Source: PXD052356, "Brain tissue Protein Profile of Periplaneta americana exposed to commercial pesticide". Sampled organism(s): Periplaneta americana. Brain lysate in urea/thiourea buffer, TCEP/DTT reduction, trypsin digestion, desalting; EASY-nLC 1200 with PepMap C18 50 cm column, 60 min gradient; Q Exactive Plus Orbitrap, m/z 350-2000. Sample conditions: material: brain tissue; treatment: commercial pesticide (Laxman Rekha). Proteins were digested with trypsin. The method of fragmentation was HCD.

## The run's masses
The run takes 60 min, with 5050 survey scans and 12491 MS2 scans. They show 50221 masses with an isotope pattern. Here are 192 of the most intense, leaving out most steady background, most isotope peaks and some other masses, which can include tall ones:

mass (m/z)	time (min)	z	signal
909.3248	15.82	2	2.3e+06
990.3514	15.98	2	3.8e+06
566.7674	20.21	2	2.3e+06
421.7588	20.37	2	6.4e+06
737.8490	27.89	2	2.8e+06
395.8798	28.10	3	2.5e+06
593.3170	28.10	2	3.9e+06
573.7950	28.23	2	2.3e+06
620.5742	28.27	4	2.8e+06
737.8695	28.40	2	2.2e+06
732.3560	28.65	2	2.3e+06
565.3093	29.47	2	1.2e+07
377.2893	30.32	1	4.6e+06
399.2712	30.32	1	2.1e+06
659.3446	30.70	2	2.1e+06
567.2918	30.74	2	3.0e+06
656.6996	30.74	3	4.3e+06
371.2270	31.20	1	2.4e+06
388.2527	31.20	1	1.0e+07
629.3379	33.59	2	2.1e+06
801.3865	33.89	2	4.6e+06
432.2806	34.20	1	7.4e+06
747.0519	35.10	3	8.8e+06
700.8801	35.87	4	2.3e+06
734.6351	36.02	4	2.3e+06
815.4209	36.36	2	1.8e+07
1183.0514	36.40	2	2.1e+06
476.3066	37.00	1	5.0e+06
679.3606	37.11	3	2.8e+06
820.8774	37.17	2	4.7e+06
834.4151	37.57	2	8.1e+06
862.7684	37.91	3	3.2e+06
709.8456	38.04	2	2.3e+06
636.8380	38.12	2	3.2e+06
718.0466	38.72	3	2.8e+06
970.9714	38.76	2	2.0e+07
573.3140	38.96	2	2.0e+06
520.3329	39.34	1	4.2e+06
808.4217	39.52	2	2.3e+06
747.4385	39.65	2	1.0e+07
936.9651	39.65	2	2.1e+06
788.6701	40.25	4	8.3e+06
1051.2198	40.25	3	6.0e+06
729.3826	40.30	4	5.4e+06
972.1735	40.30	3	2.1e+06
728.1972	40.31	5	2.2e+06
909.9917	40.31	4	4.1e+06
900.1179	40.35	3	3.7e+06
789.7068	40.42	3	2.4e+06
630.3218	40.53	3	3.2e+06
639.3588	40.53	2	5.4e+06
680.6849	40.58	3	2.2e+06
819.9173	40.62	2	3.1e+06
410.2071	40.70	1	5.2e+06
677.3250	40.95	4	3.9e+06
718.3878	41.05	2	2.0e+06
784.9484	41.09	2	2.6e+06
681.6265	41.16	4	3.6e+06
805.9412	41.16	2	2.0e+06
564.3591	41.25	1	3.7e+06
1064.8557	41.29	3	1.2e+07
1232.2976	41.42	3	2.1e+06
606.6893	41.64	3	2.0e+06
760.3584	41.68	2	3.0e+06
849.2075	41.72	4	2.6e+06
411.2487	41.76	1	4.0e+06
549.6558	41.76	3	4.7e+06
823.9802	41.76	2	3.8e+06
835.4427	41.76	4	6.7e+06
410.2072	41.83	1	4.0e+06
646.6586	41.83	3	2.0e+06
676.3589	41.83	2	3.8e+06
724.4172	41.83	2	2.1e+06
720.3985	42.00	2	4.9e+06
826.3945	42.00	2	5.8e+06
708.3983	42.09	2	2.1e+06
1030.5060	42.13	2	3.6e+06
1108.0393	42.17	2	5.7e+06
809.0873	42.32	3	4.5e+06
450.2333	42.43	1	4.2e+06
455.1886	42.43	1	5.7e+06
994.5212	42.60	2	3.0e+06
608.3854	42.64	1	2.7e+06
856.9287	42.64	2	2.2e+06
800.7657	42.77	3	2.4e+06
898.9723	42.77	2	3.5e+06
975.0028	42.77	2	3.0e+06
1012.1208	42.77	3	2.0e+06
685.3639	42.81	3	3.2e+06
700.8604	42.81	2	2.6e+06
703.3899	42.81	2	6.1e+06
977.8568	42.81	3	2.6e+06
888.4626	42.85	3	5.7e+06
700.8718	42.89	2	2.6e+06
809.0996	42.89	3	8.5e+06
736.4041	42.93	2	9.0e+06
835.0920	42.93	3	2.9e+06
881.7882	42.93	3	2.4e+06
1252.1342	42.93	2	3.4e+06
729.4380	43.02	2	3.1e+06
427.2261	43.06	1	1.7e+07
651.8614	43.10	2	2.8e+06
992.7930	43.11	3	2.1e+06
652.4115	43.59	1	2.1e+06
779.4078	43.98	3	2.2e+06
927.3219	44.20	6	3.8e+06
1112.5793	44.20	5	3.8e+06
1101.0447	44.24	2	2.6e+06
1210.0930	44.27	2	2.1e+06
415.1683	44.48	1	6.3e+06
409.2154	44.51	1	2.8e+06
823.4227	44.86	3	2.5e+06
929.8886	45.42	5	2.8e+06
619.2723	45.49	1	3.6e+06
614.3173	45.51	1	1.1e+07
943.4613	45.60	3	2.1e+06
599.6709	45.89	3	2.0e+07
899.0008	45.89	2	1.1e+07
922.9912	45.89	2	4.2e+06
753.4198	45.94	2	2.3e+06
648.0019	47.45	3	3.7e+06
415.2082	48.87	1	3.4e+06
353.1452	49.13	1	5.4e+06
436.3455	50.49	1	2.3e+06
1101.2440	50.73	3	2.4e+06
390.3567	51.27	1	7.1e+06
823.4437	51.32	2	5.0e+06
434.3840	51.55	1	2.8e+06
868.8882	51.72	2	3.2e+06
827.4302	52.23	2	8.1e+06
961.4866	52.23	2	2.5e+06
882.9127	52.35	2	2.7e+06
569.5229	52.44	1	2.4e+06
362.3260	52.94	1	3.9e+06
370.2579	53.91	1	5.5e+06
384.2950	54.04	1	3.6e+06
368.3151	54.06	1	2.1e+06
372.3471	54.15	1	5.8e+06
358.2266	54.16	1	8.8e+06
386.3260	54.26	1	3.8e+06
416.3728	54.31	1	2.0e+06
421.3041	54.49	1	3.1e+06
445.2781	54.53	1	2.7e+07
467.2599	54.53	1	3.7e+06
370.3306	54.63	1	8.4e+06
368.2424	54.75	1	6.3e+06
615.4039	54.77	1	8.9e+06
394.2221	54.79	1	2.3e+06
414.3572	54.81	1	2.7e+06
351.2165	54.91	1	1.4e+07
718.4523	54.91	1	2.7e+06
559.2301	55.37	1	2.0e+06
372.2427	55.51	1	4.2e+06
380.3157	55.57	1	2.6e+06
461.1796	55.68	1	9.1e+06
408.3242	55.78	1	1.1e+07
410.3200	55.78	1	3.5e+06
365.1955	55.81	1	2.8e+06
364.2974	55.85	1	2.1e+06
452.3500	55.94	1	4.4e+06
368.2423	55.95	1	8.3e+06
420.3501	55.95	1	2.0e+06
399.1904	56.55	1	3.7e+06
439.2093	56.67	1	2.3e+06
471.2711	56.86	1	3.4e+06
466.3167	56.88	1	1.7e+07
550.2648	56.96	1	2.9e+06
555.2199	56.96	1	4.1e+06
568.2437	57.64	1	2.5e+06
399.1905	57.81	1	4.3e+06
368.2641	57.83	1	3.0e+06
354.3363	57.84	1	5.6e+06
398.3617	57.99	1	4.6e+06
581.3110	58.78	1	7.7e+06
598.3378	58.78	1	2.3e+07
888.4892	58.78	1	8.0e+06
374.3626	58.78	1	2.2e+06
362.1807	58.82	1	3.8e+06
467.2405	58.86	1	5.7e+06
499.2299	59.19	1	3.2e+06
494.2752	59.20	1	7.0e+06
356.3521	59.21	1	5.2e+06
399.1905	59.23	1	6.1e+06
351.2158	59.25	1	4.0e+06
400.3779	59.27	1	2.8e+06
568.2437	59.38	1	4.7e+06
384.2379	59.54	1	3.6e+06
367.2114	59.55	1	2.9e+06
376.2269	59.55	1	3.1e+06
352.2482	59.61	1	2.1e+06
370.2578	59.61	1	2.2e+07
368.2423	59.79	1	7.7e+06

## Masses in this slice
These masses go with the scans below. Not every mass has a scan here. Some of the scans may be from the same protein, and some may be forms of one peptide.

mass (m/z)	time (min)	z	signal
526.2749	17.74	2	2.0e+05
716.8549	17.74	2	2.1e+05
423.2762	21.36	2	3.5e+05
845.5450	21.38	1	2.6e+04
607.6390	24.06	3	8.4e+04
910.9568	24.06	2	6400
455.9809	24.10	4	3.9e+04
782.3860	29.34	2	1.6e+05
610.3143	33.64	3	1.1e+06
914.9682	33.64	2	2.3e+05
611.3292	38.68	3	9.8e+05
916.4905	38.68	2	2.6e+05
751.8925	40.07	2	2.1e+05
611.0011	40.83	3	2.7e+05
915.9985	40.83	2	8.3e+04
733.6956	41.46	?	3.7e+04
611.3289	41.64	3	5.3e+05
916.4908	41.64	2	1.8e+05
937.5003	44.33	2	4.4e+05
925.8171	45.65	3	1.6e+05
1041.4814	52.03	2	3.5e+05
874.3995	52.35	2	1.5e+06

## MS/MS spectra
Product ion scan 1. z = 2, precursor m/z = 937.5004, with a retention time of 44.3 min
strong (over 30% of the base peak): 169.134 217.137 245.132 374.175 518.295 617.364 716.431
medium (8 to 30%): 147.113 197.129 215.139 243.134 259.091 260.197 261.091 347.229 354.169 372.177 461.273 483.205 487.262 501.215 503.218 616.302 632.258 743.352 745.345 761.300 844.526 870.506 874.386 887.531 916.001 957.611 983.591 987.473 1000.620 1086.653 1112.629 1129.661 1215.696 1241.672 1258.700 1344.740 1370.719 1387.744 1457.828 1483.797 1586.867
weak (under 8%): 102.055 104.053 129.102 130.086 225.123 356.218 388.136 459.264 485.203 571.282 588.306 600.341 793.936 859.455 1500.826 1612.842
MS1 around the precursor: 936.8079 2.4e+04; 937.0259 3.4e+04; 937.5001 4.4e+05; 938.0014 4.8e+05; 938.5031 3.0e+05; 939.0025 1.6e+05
Identified fragments:
mz,ion
147.113,y1 +K
260.197,y2 +L
347.229,y3 +S
461.273,y4 +N
518.295,y5 +G
617.364,y6 +V
716.431,y7 +V
887.531,y8 +K(carb)
1000.620,y9 +L
1129.661,y10 +E
1258.700,y11 +E
1387.744,y12 +E
1500.826,y13 +L
245.132,b2 +IM
374.175,b3 +E
487.262,b4 +L
616.302,b5 +E
745.345,b6 +E
874.386,b7 +E
987.473,b8 +L
129.102,y1-H2O
130.086,y1-NH3
600.341,y6-NH3
870.506,y8-NH3
983.591,y9-NH3
1112.629,y10-NH3
1241.672,y11-NH3
1370.719,y12-NH3
1483.797,y13-NH3
1612.842,y14-NH3
571.282,b9-NH3++
217.137,a2
459.264,a4
588.306,a5
215.139,int. EL-CO
225.123,int. EL-H2O
243.134,int. EL
259.091,int. EE
261.091,int. ME
354.169,int. ELE-H2O
372.177,int. ELE
388.136,int. EEE
503.218,int. MELE
102.055,immonium E
104.053,immonium M
Best match: IMELEEELK(carb)VVGNSLK
Confidence in the match: very likely, 90%
Could also be: none in contention
Protein: Per a 7.02 allergen (A0A2P0XIF1)

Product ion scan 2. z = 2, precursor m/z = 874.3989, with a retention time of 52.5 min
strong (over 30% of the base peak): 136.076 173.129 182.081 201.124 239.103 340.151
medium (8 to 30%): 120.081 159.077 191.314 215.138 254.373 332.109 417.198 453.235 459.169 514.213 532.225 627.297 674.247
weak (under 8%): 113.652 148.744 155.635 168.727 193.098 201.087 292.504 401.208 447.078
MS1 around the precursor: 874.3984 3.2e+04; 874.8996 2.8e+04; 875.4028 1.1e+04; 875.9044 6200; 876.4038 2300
Identified fragments:
mz,ion
182.081,y1 +Y
239.103,y2 +G
340.151,y3 +T
453.235,y4 +L
201.124,b2 +SI
417.198,b4 +TD
532.225,b5 +D
514.213,b5-H2O
627.297,b6-H2O
173.129,a2
159.077,int. TG
201.087,int. AE
215.138,int. IT
332.109,int. TDD
459.169,int. DDLD
120.081,immonium F
136.076,immonium Y
Best match: SITDDLDSTFAELTGY
Confidence in the match: very likely, 90%
Could also be: none in contention
Protein: Per a 7.02 allergen (A0A2P0XIF1)

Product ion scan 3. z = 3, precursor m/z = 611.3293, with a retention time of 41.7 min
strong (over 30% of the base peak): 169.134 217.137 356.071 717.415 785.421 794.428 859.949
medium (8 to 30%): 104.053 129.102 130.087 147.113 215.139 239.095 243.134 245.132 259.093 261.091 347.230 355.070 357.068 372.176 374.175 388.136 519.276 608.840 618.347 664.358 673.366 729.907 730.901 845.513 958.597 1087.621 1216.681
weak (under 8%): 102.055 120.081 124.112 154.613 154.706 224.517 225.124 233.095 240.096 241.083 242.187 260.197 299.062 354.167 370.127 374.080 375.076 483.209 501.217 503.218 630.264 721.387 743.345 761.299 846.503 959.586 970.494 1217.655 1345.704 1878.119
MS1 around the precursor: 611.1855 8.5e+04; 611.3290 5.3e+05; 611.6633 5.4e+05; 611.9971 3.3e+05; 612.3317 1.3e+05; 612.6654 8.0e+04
Compared with scan 1, this peptide measures about 42.02 Da lighter. Shared peaks include that scan's b2, b3, y1, y2 and y3. Shifted by that mass: scan 1's y8 to 845.513, y9 to 958.597, y11 to 1216.681.
Identified fragments:
mz,ion
147.113,y1 +K
260.197,y2 +L
347.230,y3 +S
519.276,y5 +GN(deam)
618.347,y6 +V
717.415,y7 +V
845.513,y8 +K
958.597,y9 +L
1216.681,y11 +EE
608.840,y11++
673.366,y12++ +E
729.907,y13++ +L
794.428,y14++ +E
859.949,y15++ +M
245.132,b2 +IM
374.175,b3 +E
129.102,y1-H2O
130.087,y1-NH3
242.187,y2-H2O
664.358,y12-H2O++
721.387,y13-NH3++
785.421,y14-H2O++
217.137,a2
215.139,int. EL-CO
225.124,int. EL-H2O
233.095,int. ME-CO
241.083,int. EE-H2O
243.134,int. EL
259.093,int. EE
261.091,int. ME
354.167,int. ELE-H2O
370.127,int. EEE-H2O
372.176,int. ELE
388.136,int. EEE
501.217,int. ELEE
503.218,int. MELE
102.055,immonium E
104.053,immonium M
Best match: IMELEEELKVVGN(deam)SLK
Confidence in the match: near certain, 98%
Could also be: none in contention
Protein: Per a 7.02 allergen (A0A2P0XIF1)

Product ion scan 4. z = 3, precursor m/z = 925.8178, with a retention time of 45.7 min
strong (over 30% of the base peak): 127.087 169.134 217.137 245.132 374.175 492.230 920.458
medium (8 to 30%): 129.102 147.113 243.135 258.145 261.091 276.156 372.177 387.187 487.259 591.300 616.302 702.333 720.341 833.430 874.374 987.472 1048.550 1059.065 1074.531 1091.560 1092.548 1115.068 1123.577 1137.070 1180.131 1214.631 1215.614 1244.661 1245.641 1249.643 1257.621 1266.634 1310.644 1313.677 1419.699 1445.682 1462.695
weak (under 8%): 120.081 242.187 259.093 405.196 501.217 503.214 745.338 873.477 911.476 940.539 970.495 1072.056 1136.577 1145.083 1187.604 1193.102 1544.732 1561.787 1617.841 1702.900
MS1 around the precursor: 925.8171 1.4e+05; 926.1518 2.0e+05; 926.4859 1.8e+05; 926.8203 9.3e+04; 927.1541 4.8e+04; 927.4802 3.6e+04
Identified fragments: none made
Best match: unidentified

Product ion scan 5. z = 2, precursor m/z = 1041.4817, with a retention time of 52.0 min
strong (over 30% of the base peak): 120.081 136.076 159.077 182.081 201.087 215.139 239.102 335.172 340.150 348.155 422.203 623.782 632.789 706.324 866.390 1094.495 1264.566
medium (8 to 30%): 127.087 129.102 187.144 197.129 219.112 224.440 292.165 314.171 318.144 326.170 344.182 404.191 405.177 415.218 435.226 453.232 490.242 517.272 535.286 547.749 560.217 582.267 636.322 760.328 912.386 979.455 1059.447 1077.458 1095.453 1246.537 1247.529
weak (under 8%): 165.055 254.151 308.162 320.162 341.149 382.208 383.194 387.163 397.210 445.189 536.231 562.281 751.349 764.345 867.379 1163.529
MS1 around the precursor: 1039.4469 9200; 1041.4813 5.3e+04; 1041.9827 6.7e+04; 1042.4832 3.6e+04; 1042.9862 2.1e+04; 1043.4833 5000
Against scan 2, this peptide measures about 334.17 Da heavier. The peaks in common include that scan's y1, y2, y3 and y4. Moved by the same mass: that scan's b2 to 535.286 (b4 here), b4 to 751.349 (b6 here), b5 to 866.390 (b7 here).
Identified fragments:
mz,ion
182.081,y1 +Y
239.102,y2 +G
340.150,y3 +T
453.232,y4 +L
582.267,y5 +E
335.172,b2 +YK(carb)
422.203,b3 +S
535.286,b4 +I
751.349,b6 +TD
866.390,b7 +D
979.455,b8 +L
1094.495,b9 +D
547.749,b9++
435.226,y4-H2O
318.144,b2-NH3
404.191,b3-H2O
405.177,b3-NH3
517.272,b4-H2O
1077.458,b9-NH3
1163.529,b10-H2O
1264.566,b11-H2O
632.789,b11-H2O++
706.324,b12-H2O++
159.077,int. TG
187.144,int. IT-CO
197.129,int. IT-H2O
201.087,int. AE
215.139,int. IT
219.112,int. FA
314.171,int. AEL
320.162,int. TFA
326.170,int. ELT-H2O
344.182,int. ELT
348.155,int. FAE
415.218,int. AELT
445.189,int. ITDD
120.081,immonium F
136.076,immonium Y
Best match: YK(carb)SITDDLDSTFAELTGY
Confidence in the match: very likely, 85%
Could also be: (carb)-YKSITDDLDSTFAELTGY - long shot, 5%
Too few site-determining ions to place the modification firmly.
Protein: Per a 7.02 allergen (A0A2P0XIF1)

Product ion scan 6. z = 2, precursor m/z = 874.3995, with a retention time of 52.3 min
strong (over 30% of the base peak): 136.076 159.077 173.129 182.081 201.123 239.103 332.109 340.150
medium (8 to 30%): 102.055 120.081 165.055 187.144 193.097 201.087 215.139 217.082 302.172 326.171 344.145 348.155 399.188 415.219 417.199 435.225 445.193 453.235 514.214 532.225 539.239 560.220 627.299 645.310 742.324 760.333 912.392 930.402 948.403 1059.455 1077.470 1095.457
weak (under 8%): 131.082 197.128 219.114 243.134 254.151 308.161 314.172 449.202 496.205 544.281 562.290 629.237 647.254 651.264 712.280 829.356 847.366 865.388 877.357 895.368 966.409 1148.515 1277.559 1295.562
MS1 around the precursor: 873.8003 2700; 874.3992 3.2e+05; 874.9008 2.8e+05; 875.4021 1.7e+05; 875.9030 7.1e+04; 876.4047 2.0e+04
The same precursor as scan 2 and at about the same time. Shared peaks include scan 2's b2, b4, b5, y1, y2, y3 and y4.
Identified fragments:
mz,ion
182.081,y1 +Y
239.103,y2 +G
340.150,y3 +T
453.235,y4 +L
201.123,b2 +SI
302.172,b3 +T
417.199,b4 +D
532.225,b5 +D
645.310,b6 +L
760.333,b7 +D
847.366,b8 +S
1295.562,b12
435.225,y4-H2O
399.188,b4-H2O
514.214,b5-H2O
627.299,b6-H2O
742.324,b7-H2O
829.356,b8-H2O
930.402,b9-H2O
1077.470,b10-H2O
1148.515,b11-H2O
1277.559,b12-H2O
173.129,a2
865.388,prec-H2O++
131.082,int. TG-CO
159.077,int. TG
187.144,int. IT-CO
197.128,int. IT-H2O
201.087,int. AE
215.139,int. IT
217.082,int. TD
219.114,int. FA
243.134,int. EL
314.172,int. AEL
332.109,int. TDD
344.145,int. DDL
348.155,int. FAE
415.219,int. AELT
445.193,int. ITDD
449.202,int. TFAE
102.055,immonium E
120.081,immonium F
136.076,immonium Y
Best match: SITDDLDSTFAELTGY
Confidence in the match: near certain, 99%
Could also be: none in contention
Protein: Per a 7.02 allergen (A0A2P0XIF1)

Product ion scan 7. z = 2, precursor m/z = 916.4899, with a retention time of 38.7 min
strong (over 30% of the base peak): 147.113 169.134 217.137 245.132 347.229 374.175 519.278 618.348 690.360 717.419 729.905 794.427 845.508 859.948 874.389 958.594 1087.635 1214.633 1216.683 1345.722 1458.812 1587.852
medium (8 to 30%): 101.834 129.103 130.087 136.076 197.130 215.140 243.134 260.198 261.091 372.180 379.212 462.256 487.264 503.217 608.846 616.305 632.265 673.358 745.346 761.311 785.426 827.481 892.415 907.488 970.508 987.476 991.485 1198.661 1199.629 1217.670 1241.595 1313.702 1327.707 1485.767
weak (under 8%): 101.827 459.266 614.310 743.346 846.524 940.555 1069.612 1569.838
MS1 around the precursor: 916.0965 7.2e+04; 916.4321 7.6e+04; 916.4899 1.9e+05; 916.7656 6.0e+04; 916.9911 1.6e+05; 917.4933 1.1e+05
Same neutral mass as scan 3, in a different charge state, but 3 min earlier. Shared peaks include scan 3's y8, y9, y11, y11++, y12++, y13++, y14++ and y15++.
Identified fragments:
mz,ion
147.113,y1 +K
260.198,y2 +L
347.229,y3 +S
462.256,y4 +N(deam)
519.278,y5 +G
618.348,y6 +V
717.419,y7 +V
845.508,y8 +K
958.594,y9 +L
1087.635,y10 +E
1216.683,y11 +E
608.846,y11++
1345.722,y12 +E
673.358,y12++
1458.812,y13 +L
729.905,y13++
1587.852,y14 +E
794.427,y14++
859.948,y15++ +M
245.132,b2 +IM
374.175,b3 +E
487.264,b4 +L
616.305,b5 +E
745.346,b6 +E
874.389,b7 +E
987.476,b8 +L
1214.633,b10 +KV
1313.702,b11 +V
1485.767,b13 +GN(deam)
129.103,y1-H2O
130.087,y1-NH3
1198.661,y11-H2O
1327.707,y12-H2O
1569.838,y14-H2O
785.426,y14-H2O++
217.137,a2
459.266,a4
907.488,prec-H2O++
215.140,int. EL-CO
243.134,int. EL
261.091,int. ME
372.180,int. ELE
503.217,int. MELE
Best match: IMELEEELKVVGN(deam)SLK
Confidence in the match: near certain, 99%
Could also be: none in contention
Protein: Per a 7.02 allergen (A0A2P0XIF1)

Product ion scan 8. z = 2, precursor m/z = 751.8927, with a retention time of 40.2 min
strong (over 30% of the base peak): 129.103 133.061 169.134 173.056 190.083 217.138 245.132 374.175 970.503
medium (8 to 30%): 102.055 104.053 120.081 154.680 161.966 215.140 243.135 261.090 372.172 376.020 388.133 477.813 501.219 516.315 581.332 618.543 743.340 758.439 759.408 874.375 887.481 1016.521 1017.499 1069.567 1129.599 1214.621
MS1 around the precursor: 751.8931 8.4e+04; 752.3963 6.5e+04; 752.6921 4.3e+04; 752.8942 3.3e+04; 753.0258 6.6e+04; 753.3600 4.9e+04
Relative to scan 7, the neutral mass is about 329.19 Da lighter. Shared peaks include scan 7's b2, b3, b7 and b10. Moved by the same mass: that scan's y4 to 133.061 (y1 here), y5 to 190.083 (y2 here), y8 to 516.315 (y5 here), y10 to 758.439 (y7 here), y11 to 887.481 (y8 here).
Identified fragments:
mz,ion
133.061,y1 +N
190.083,y2 +G
516.315,y5 +KVV
758.439,y7 +EL
887.481,y8 +E
1016.521,y9 +E
1129.599,y10 +L
245.132,b2 +IM
374.175,b3 +E
874.375,b7
1214.621,b10 +LKV
173.056,y2-NH3
217.138,a2
215.140,int. EL-CO
243.135,int. EL
261.090,int. ME
388.133,int. EEE
501.219,int. ELEE
102.055,immonium E
104.053,immonium M
Best match: IMELEEELKVVGN
Confidence in the match: near certain, 99%
Could also be: none in contention
Protein: Per a 7.02 allergen (A0A2P0XIF1)

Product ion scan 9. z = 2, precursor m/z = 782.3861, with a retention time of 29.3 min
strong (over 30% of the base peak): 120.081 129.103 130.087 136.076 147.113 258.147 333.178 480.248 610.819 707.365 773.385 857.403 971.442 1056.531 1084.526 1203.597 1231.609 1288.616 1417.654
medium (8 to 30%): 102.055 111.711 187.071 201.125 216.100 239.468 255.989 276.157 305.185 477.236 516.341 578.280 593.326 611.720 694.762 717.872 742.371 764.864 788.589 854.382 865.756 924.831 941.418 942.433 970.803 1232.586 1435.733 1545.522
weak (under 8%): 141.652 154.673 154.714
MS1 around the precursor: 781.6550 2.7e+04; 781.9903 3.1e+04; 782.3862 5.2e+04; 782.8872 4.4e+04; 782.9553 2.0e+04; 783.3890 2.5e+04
Identified fragments:
mz,ion
147.113,y1 +K
276.157,y2 +E
333.178,y3 +G
480.248,y4 +F
593.326,y5 +L
707.365,y6 +N
610.819,y10++
717.872,y12++ +VD
742.371,b6
857.403,b7 +D
971.442,b8 +N
1084.526,b9 +L
1231.609,b10 +F
1288.616,b11 +G
1417.654,b12 +E
129.103,y1-H2O
130.087,y1-NH3
258.147,y2-H2O
1203.597,y10-NH3
102.055,a1
201.125,a2
1056.531,a9
773.385,prec-H2O++
187.071,int. GE
120.081,immonium F
Best match: EVDRLEDNLFGEK
Confidence in the match: near certain, 99%
Could also be: none in contention
Protein: Per a 7.02 allergen (A0A2P0XIF1)

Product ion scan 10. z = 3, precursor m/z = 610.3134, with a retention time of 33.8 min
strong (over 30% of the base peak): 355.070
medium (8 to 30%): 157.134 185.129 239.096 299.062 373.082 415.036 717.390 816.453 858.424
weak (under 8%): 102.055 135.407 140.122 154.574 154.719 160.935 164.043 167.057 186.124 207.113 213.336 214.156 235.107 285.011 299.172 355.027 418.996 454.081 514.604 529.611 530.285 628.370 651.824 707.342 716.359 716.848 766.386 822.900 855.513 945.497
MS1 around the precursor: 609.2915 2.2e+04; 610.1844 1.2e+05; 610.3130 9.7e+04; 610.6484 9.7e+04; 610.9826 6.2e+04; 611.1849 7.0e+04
Identified fragments:
mz,ion
717.390,y6
816.453,y7 +V
945.497,y8 +E
651.824,y11++ +DEL
716.359,y12++ +E
822.900,y14++ +NV
858.424,y15++ +A
185.129,b2 +LA
299.172,b3 +N
707.342,y12-H2O++
157.134,a2
102.055,immonium E
Best match: LANVEDELEVAEDRVK
Confidence in the match: near certain, 99%
Could also be: none in contention
Protein: Per a 7.02 allergen (A0A2P0XIF1)

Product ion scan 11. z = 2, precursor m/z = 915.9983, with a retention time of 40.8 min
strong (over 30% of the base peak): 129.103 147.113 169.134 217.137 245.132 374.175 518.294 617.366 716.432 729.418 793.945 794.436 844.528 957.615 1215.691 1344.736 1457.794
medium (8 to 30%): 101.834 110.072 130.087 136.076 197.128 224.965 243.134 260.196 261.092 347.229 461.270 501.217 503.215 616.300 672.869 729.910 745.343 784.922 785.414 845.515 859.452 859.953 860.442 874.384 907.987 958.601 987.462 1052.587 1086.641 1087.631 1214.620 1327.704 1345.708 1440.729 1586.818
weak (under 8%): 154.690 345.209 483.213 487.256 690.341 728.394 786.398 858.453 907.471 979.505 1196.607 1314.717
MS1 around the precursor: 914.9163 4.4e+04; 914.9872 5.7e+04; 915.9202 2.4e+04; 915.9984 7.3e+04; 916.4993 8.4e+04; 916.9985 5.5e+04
Relative to scan 7, the neutral mass is about 0.98 Da lighter. The peaks in common include that scan's b5, b6, b7, b8, b10, y1, y2 and y3. Shifted by that mass: scan 7's y4 to 461.270, y5 to 518.294, y6 to 617.366, y7 to 716.432, y8 to 844.528.
Identified fragments:
mz,ion
147.113,y1 +K
260.196,y2 +L
347.229,y3 +S
461.270,y4 +N
518.294,y5 +G
617.366,y6 +V
716.432,y7 +V
844.528,y8 +K
957.615,y9 +L
1086.641,y10 +E
1215.691,y11 +E
1344.736,y12 +E
672.869,y12++
1457.794,y13 +L
729.418,y13++
793.945,y14++ +E
859.452,y15++ +M
245.132,b2 +IM
374.175,b3 +E
487.256,b4 +L
616.300,b5 +E
745.343,b6 +E
874.384,b7 +E
987.462,b8 +L
1214.620,b10 +KV
786.398,b14++
129.103,y1-H2O
130.087,y1-NH3
1327.704,y12-NH3
784.922,y14-H2O++
785.414,y14-NH3++
1196.607,b10-H2O
217.137,a2
907.471,prec-NH3++
243.134,int. EL
261.092,int. ME
501.217,int. ELEE
503.215,int. MELE
859.953,y15++ isotope
Best match: IMELEEELKVVGNSLK
Confidence in the match: near certain, 99%
Could also be: none in contention
Protein: Per a 7.02 allergen (A0A2P0XIF1)

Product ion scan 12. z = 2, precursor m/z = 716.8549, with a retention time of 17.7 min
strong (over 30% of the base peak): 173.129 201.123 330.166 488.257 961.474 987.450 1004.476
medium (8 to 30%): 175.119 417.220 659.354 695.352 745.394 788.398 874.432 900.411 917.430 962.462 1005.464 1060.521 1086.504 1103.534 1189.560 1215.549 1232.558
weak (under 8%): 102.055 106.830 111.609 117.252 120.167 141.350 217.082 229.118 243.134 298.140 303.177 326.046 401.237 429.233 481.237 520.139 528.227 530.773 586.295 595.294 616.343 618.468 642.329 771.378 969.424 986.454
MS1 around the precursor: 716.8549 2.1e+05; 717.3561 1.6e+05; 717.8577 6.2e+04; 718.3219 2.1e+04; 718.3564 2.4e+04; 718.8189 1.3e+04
Identified fragments:
mz,ion
175.119,y1 +R
303.177,y2 +Q
417.220,y3 +N
488.257,y4 +A
659.354,y5 +K(carb)
788.398,y6 +E
917.430,y7 +E
1004.476,y8 +S
1103.534,y9 +V
201.123,b2 +SL
330.166,b3 +E
429.233,b4 +V
642.329,y5-NH3
771.378,y6-NH3
900.411,y7-NH3
986.454,y8-H2O
987.450,y8-NH3
1086.504,y9-NH3
1215.549,y10-NH3
173.129,a2
401.237,a4
217.082,int. SE
229.118,int. EV
243.134,int. LE
102.055,immonium E
Best match: SLEVSEEK(carb)ANQR
Confidence in the match: very likely, 90%
Could also be: none in contention
Protein: Per a 7.02 allergen (A0A2P0XIF1)

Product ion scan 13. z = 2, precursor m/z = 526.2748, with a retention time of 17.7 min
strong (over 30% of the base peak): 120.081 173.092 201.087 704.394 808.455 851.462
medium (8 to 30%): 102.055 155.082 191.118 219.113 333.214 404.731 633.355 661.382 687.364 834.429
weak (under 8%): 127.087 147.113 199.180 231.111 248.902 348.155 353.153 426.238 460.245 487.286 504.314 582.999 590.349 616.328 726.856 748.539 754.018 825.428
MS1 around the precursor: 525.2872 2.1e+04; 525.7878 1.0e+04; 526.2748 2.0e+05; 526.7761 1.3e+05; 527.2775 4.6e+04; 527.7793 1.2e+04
Identified fragments:
mz,ion
147.113,y1 +K
333.214,y3 +SV
504.314,y4 +K(carb)
633.355,y5 +E
704.394,y6 +A
851.462,y7 +F
426.238,y7++
201.087,b2 +AE
348.155,b3 +F
487.286,y4-NH3
616.328,y5-NH3
687.364,y6-NH3
834.429,y7-NH3
173.092,a2
191.118,int. FA-CO
219.113,int. FA
102.055,immonium E
120.081,immonium F
Best match: AEFAEK(carb)SVK
Confidence in the match: very likely, 90%
Could also be: none in contention
Protein: Per a 7.02 allergen (A0A2P0XIF1)

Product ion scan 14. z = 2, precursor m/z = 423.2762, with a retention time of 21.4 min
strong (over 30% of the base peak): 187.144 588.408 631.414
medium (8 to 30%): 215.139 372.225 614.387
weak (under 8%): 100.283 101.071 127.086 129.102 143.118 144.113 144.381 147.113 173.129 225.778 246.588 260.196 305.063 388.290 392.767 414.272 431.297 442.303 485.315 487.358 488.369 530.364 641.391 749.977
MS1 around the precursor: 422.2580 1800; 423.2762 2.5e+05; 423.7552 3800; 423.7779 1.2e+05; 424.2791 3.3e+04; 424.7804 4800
Identified fragments:
mz,ion
147.113,y1 +K
260.196,y2 +L
431.297,y3 +K(carb)
530.364,y4 +V
631.414,y5 +T
215.139,b2 +TL
129.102,y1-H2O
614.387,y5-NH3
187.144,a2
414.272,prec-H2O++
372.225,int. TVK(carb)
Best match: TLTVK(carb)LK
Confidence in the match: very likely, 90%
Could also be: none in contention
Protein: Per a 7.02 allergen (A0A2P0XIF1)

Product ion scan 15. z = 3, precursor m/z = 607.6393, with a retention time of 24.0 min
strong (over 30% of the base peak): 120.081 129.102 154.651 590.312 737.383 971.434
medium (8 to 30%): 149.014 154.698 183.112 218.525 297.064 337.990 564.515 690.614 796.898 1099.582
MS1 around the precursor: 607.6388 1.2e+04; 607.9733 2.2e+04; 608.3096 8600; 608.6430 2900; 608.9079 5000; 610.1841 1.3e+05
Compared with scan 9, this peptide measures about 257.14 Da heavier. The peaks in common include scan 9's b8. Moved by the same mass: scan 9's y3 to 590.312 (y5 here), y4 to 737.383 (y6 here).
Identified fragments:
mz,ion
590.312,y5
737.383,y6 +F
796.898,y13++
971.434,b8
129.102,y1-H2O
120.081,immonium F
Best match: EVDRLEDNLFGEKEK
Confidence in the match: very likely, 90%
Could also be: none in contention
Protein: Per a 7.02 allergen (A0A2P0XIF1)

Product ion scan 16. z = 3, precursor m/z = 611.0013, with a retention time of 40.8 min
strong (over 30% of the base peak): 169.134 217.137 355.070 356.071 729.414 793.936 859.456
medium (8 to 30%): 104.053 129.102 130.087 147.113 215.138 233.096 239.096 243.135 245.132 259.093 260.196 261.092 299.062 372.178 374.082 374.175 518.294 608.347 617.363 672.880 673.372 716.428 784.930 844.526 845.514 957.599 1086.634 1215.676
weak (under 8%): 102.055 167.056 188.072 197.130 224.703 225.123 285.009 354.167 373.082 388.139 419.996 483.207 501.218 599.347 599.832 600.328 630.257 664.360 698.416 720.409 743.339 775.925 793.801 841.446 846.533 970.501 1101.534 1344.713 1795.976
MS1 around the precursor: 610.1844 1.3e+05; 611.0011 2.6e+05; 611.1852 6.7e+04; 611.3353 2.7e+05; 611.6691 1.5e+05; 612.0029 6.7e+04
The same neutral mass as scan 11, in a different charge state and at about the same time. Shared peaks include scan 11's y6, y7, y8, y9, y12++, y13++, y14++ and y15++.
Identified fragments:
mz,ion
147.113,y1 +K
260.196,y2 +L
518.294,y5 +GNS
617.363,y6 +V
716.428,y7 +V
844.526,y8 +K
957.599,y9 +L
608.347,y11++ +EE
672.880,y12++ +E
729.414,y13++ +L
793.936,y14++ +E
859.456,y15++ +M
245.132,b2 +IM
374.175,b3 +E
129.102,y1-H2O
130.087,y1-NH3
599.347,y6-H2O
600.328,y6-NH3
698.416,y7-H2O
599.832,y11-NH3++
664.360,y12-NH3++
720.409,y13-H2O++
784.930,y14-H2O++
217.137,a2
215.138,int. EL-CO
225.123,int. EL-H2O
233.096,int. ME-CO
243.135,int. EL
259.093,int. EE
261.092,int. ME
354.167,int. ELE-H2O
372.178,int. ELE
501.218,int. ELEE
102.055,immonium E
104.053,immonium M
Best match: IMELEEELKVVGNSLK
Confidence in the match: near certain, 99%
Could also be: none in contention
Protein: Per a 7.02 allergen (A0A2P0XIF1)

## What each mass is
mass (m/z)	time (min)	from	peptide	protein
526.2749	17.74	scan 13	AEFAEK(carb)SVK	Per a 7.02 allergen (A0A2P0XIF1)
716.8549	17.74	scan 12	SLEVSEEK(carb)ANQR	Per a 7.02 allergen (A0A2P0XIF1)
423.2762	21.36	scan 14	TLTVK(carb)LK	Per a 7.02 allergen (A0A2P0XIF1)
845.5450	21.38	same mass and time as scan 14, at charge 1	TLTVK(carb)LK	Per a 7.02 allergen (A0A2P0XIF1)
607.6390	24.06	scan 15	EVDRLEDNLFGEKEK	Per a 7.02 allergen (A0A2P0XIF1)
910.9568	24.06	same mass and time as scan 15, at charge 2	EVDRLEDNLFGEKEK	Per a 7.02 allergen (A0A2P0XIF1)
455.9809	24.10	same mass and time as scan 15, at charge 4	EVDRLEDNLFGEKEK	Per a 7.02 allergen (A0A2P0XIF1)
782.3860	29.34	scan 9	EVDRLEDNLFGEK	Per a 7.02 allergen (A0A2P0XIF1)
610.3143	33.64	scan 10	LANVEDELEVAEDRVK	Per a 7.02 allergen (A0A2P0XIF1)
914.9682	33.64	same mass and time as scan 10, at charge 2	LANVEDELEVAEDRVK	Per a 7.02 allergen (A0A2P0XIF1)
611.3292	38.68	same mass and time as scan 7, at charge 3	IMELEEELKVVGN(deam)SLK	Per a 7.02 allergen (A0A2P0XIF1)
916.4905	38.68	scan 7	IMELEEELKVVGN(deam)SLK	Per a 7.02 allergen (A0A2P0XIF1)
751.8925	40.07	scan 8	IMELEEELKVVGN	Per a 7.02 allergen (A0A2P0XIF1)
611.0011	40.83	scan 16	IMELEEELKVVGNSLK	Per a 7.02 allergen (A0A2P0XIF1)
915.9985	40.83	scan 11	IMELEEELKVVGNSLK	Per a 7.02 allergen (A0A2P0XIF1)
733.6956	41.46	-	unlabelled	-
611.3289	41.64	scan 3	IMELEEELKVVGN(deam)SLK	Per a 7.02 allergen (A0A2P0XIF1)
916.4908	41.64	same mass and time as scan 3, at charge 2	IMELEEELKVVGN(deam)SLK	Per a 7.02 allergen (A0A2P0XIF1)
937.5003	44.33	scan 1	IMELEEELK(carb)VVGNSLK	Per a 7.02 allergen (A0A2P0XIF1)
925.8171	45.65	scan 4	unlabelled	-
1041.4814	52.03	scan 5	YK(carb)SITDDLDSTFAELTGY (site uncertain)	Per a 7.02 allergen (A0A2P0XIF1)
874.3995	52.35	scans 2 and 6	SITDDLDSTFAELTGY	Per a 7.02 allergen (A0A2P0XIF1)

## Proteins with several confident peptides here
- Scans 1, 2, 3, 5, 6, 7, 8, 9, 10, 11, 12, 13, 14, 15 and 16: 10 peptides of Per a 7.02 allergen (A0A2P0XIF1). These scans cover residues 169-184, 190-217, 227-233, 239-247 and 252-284 of its 284 residues.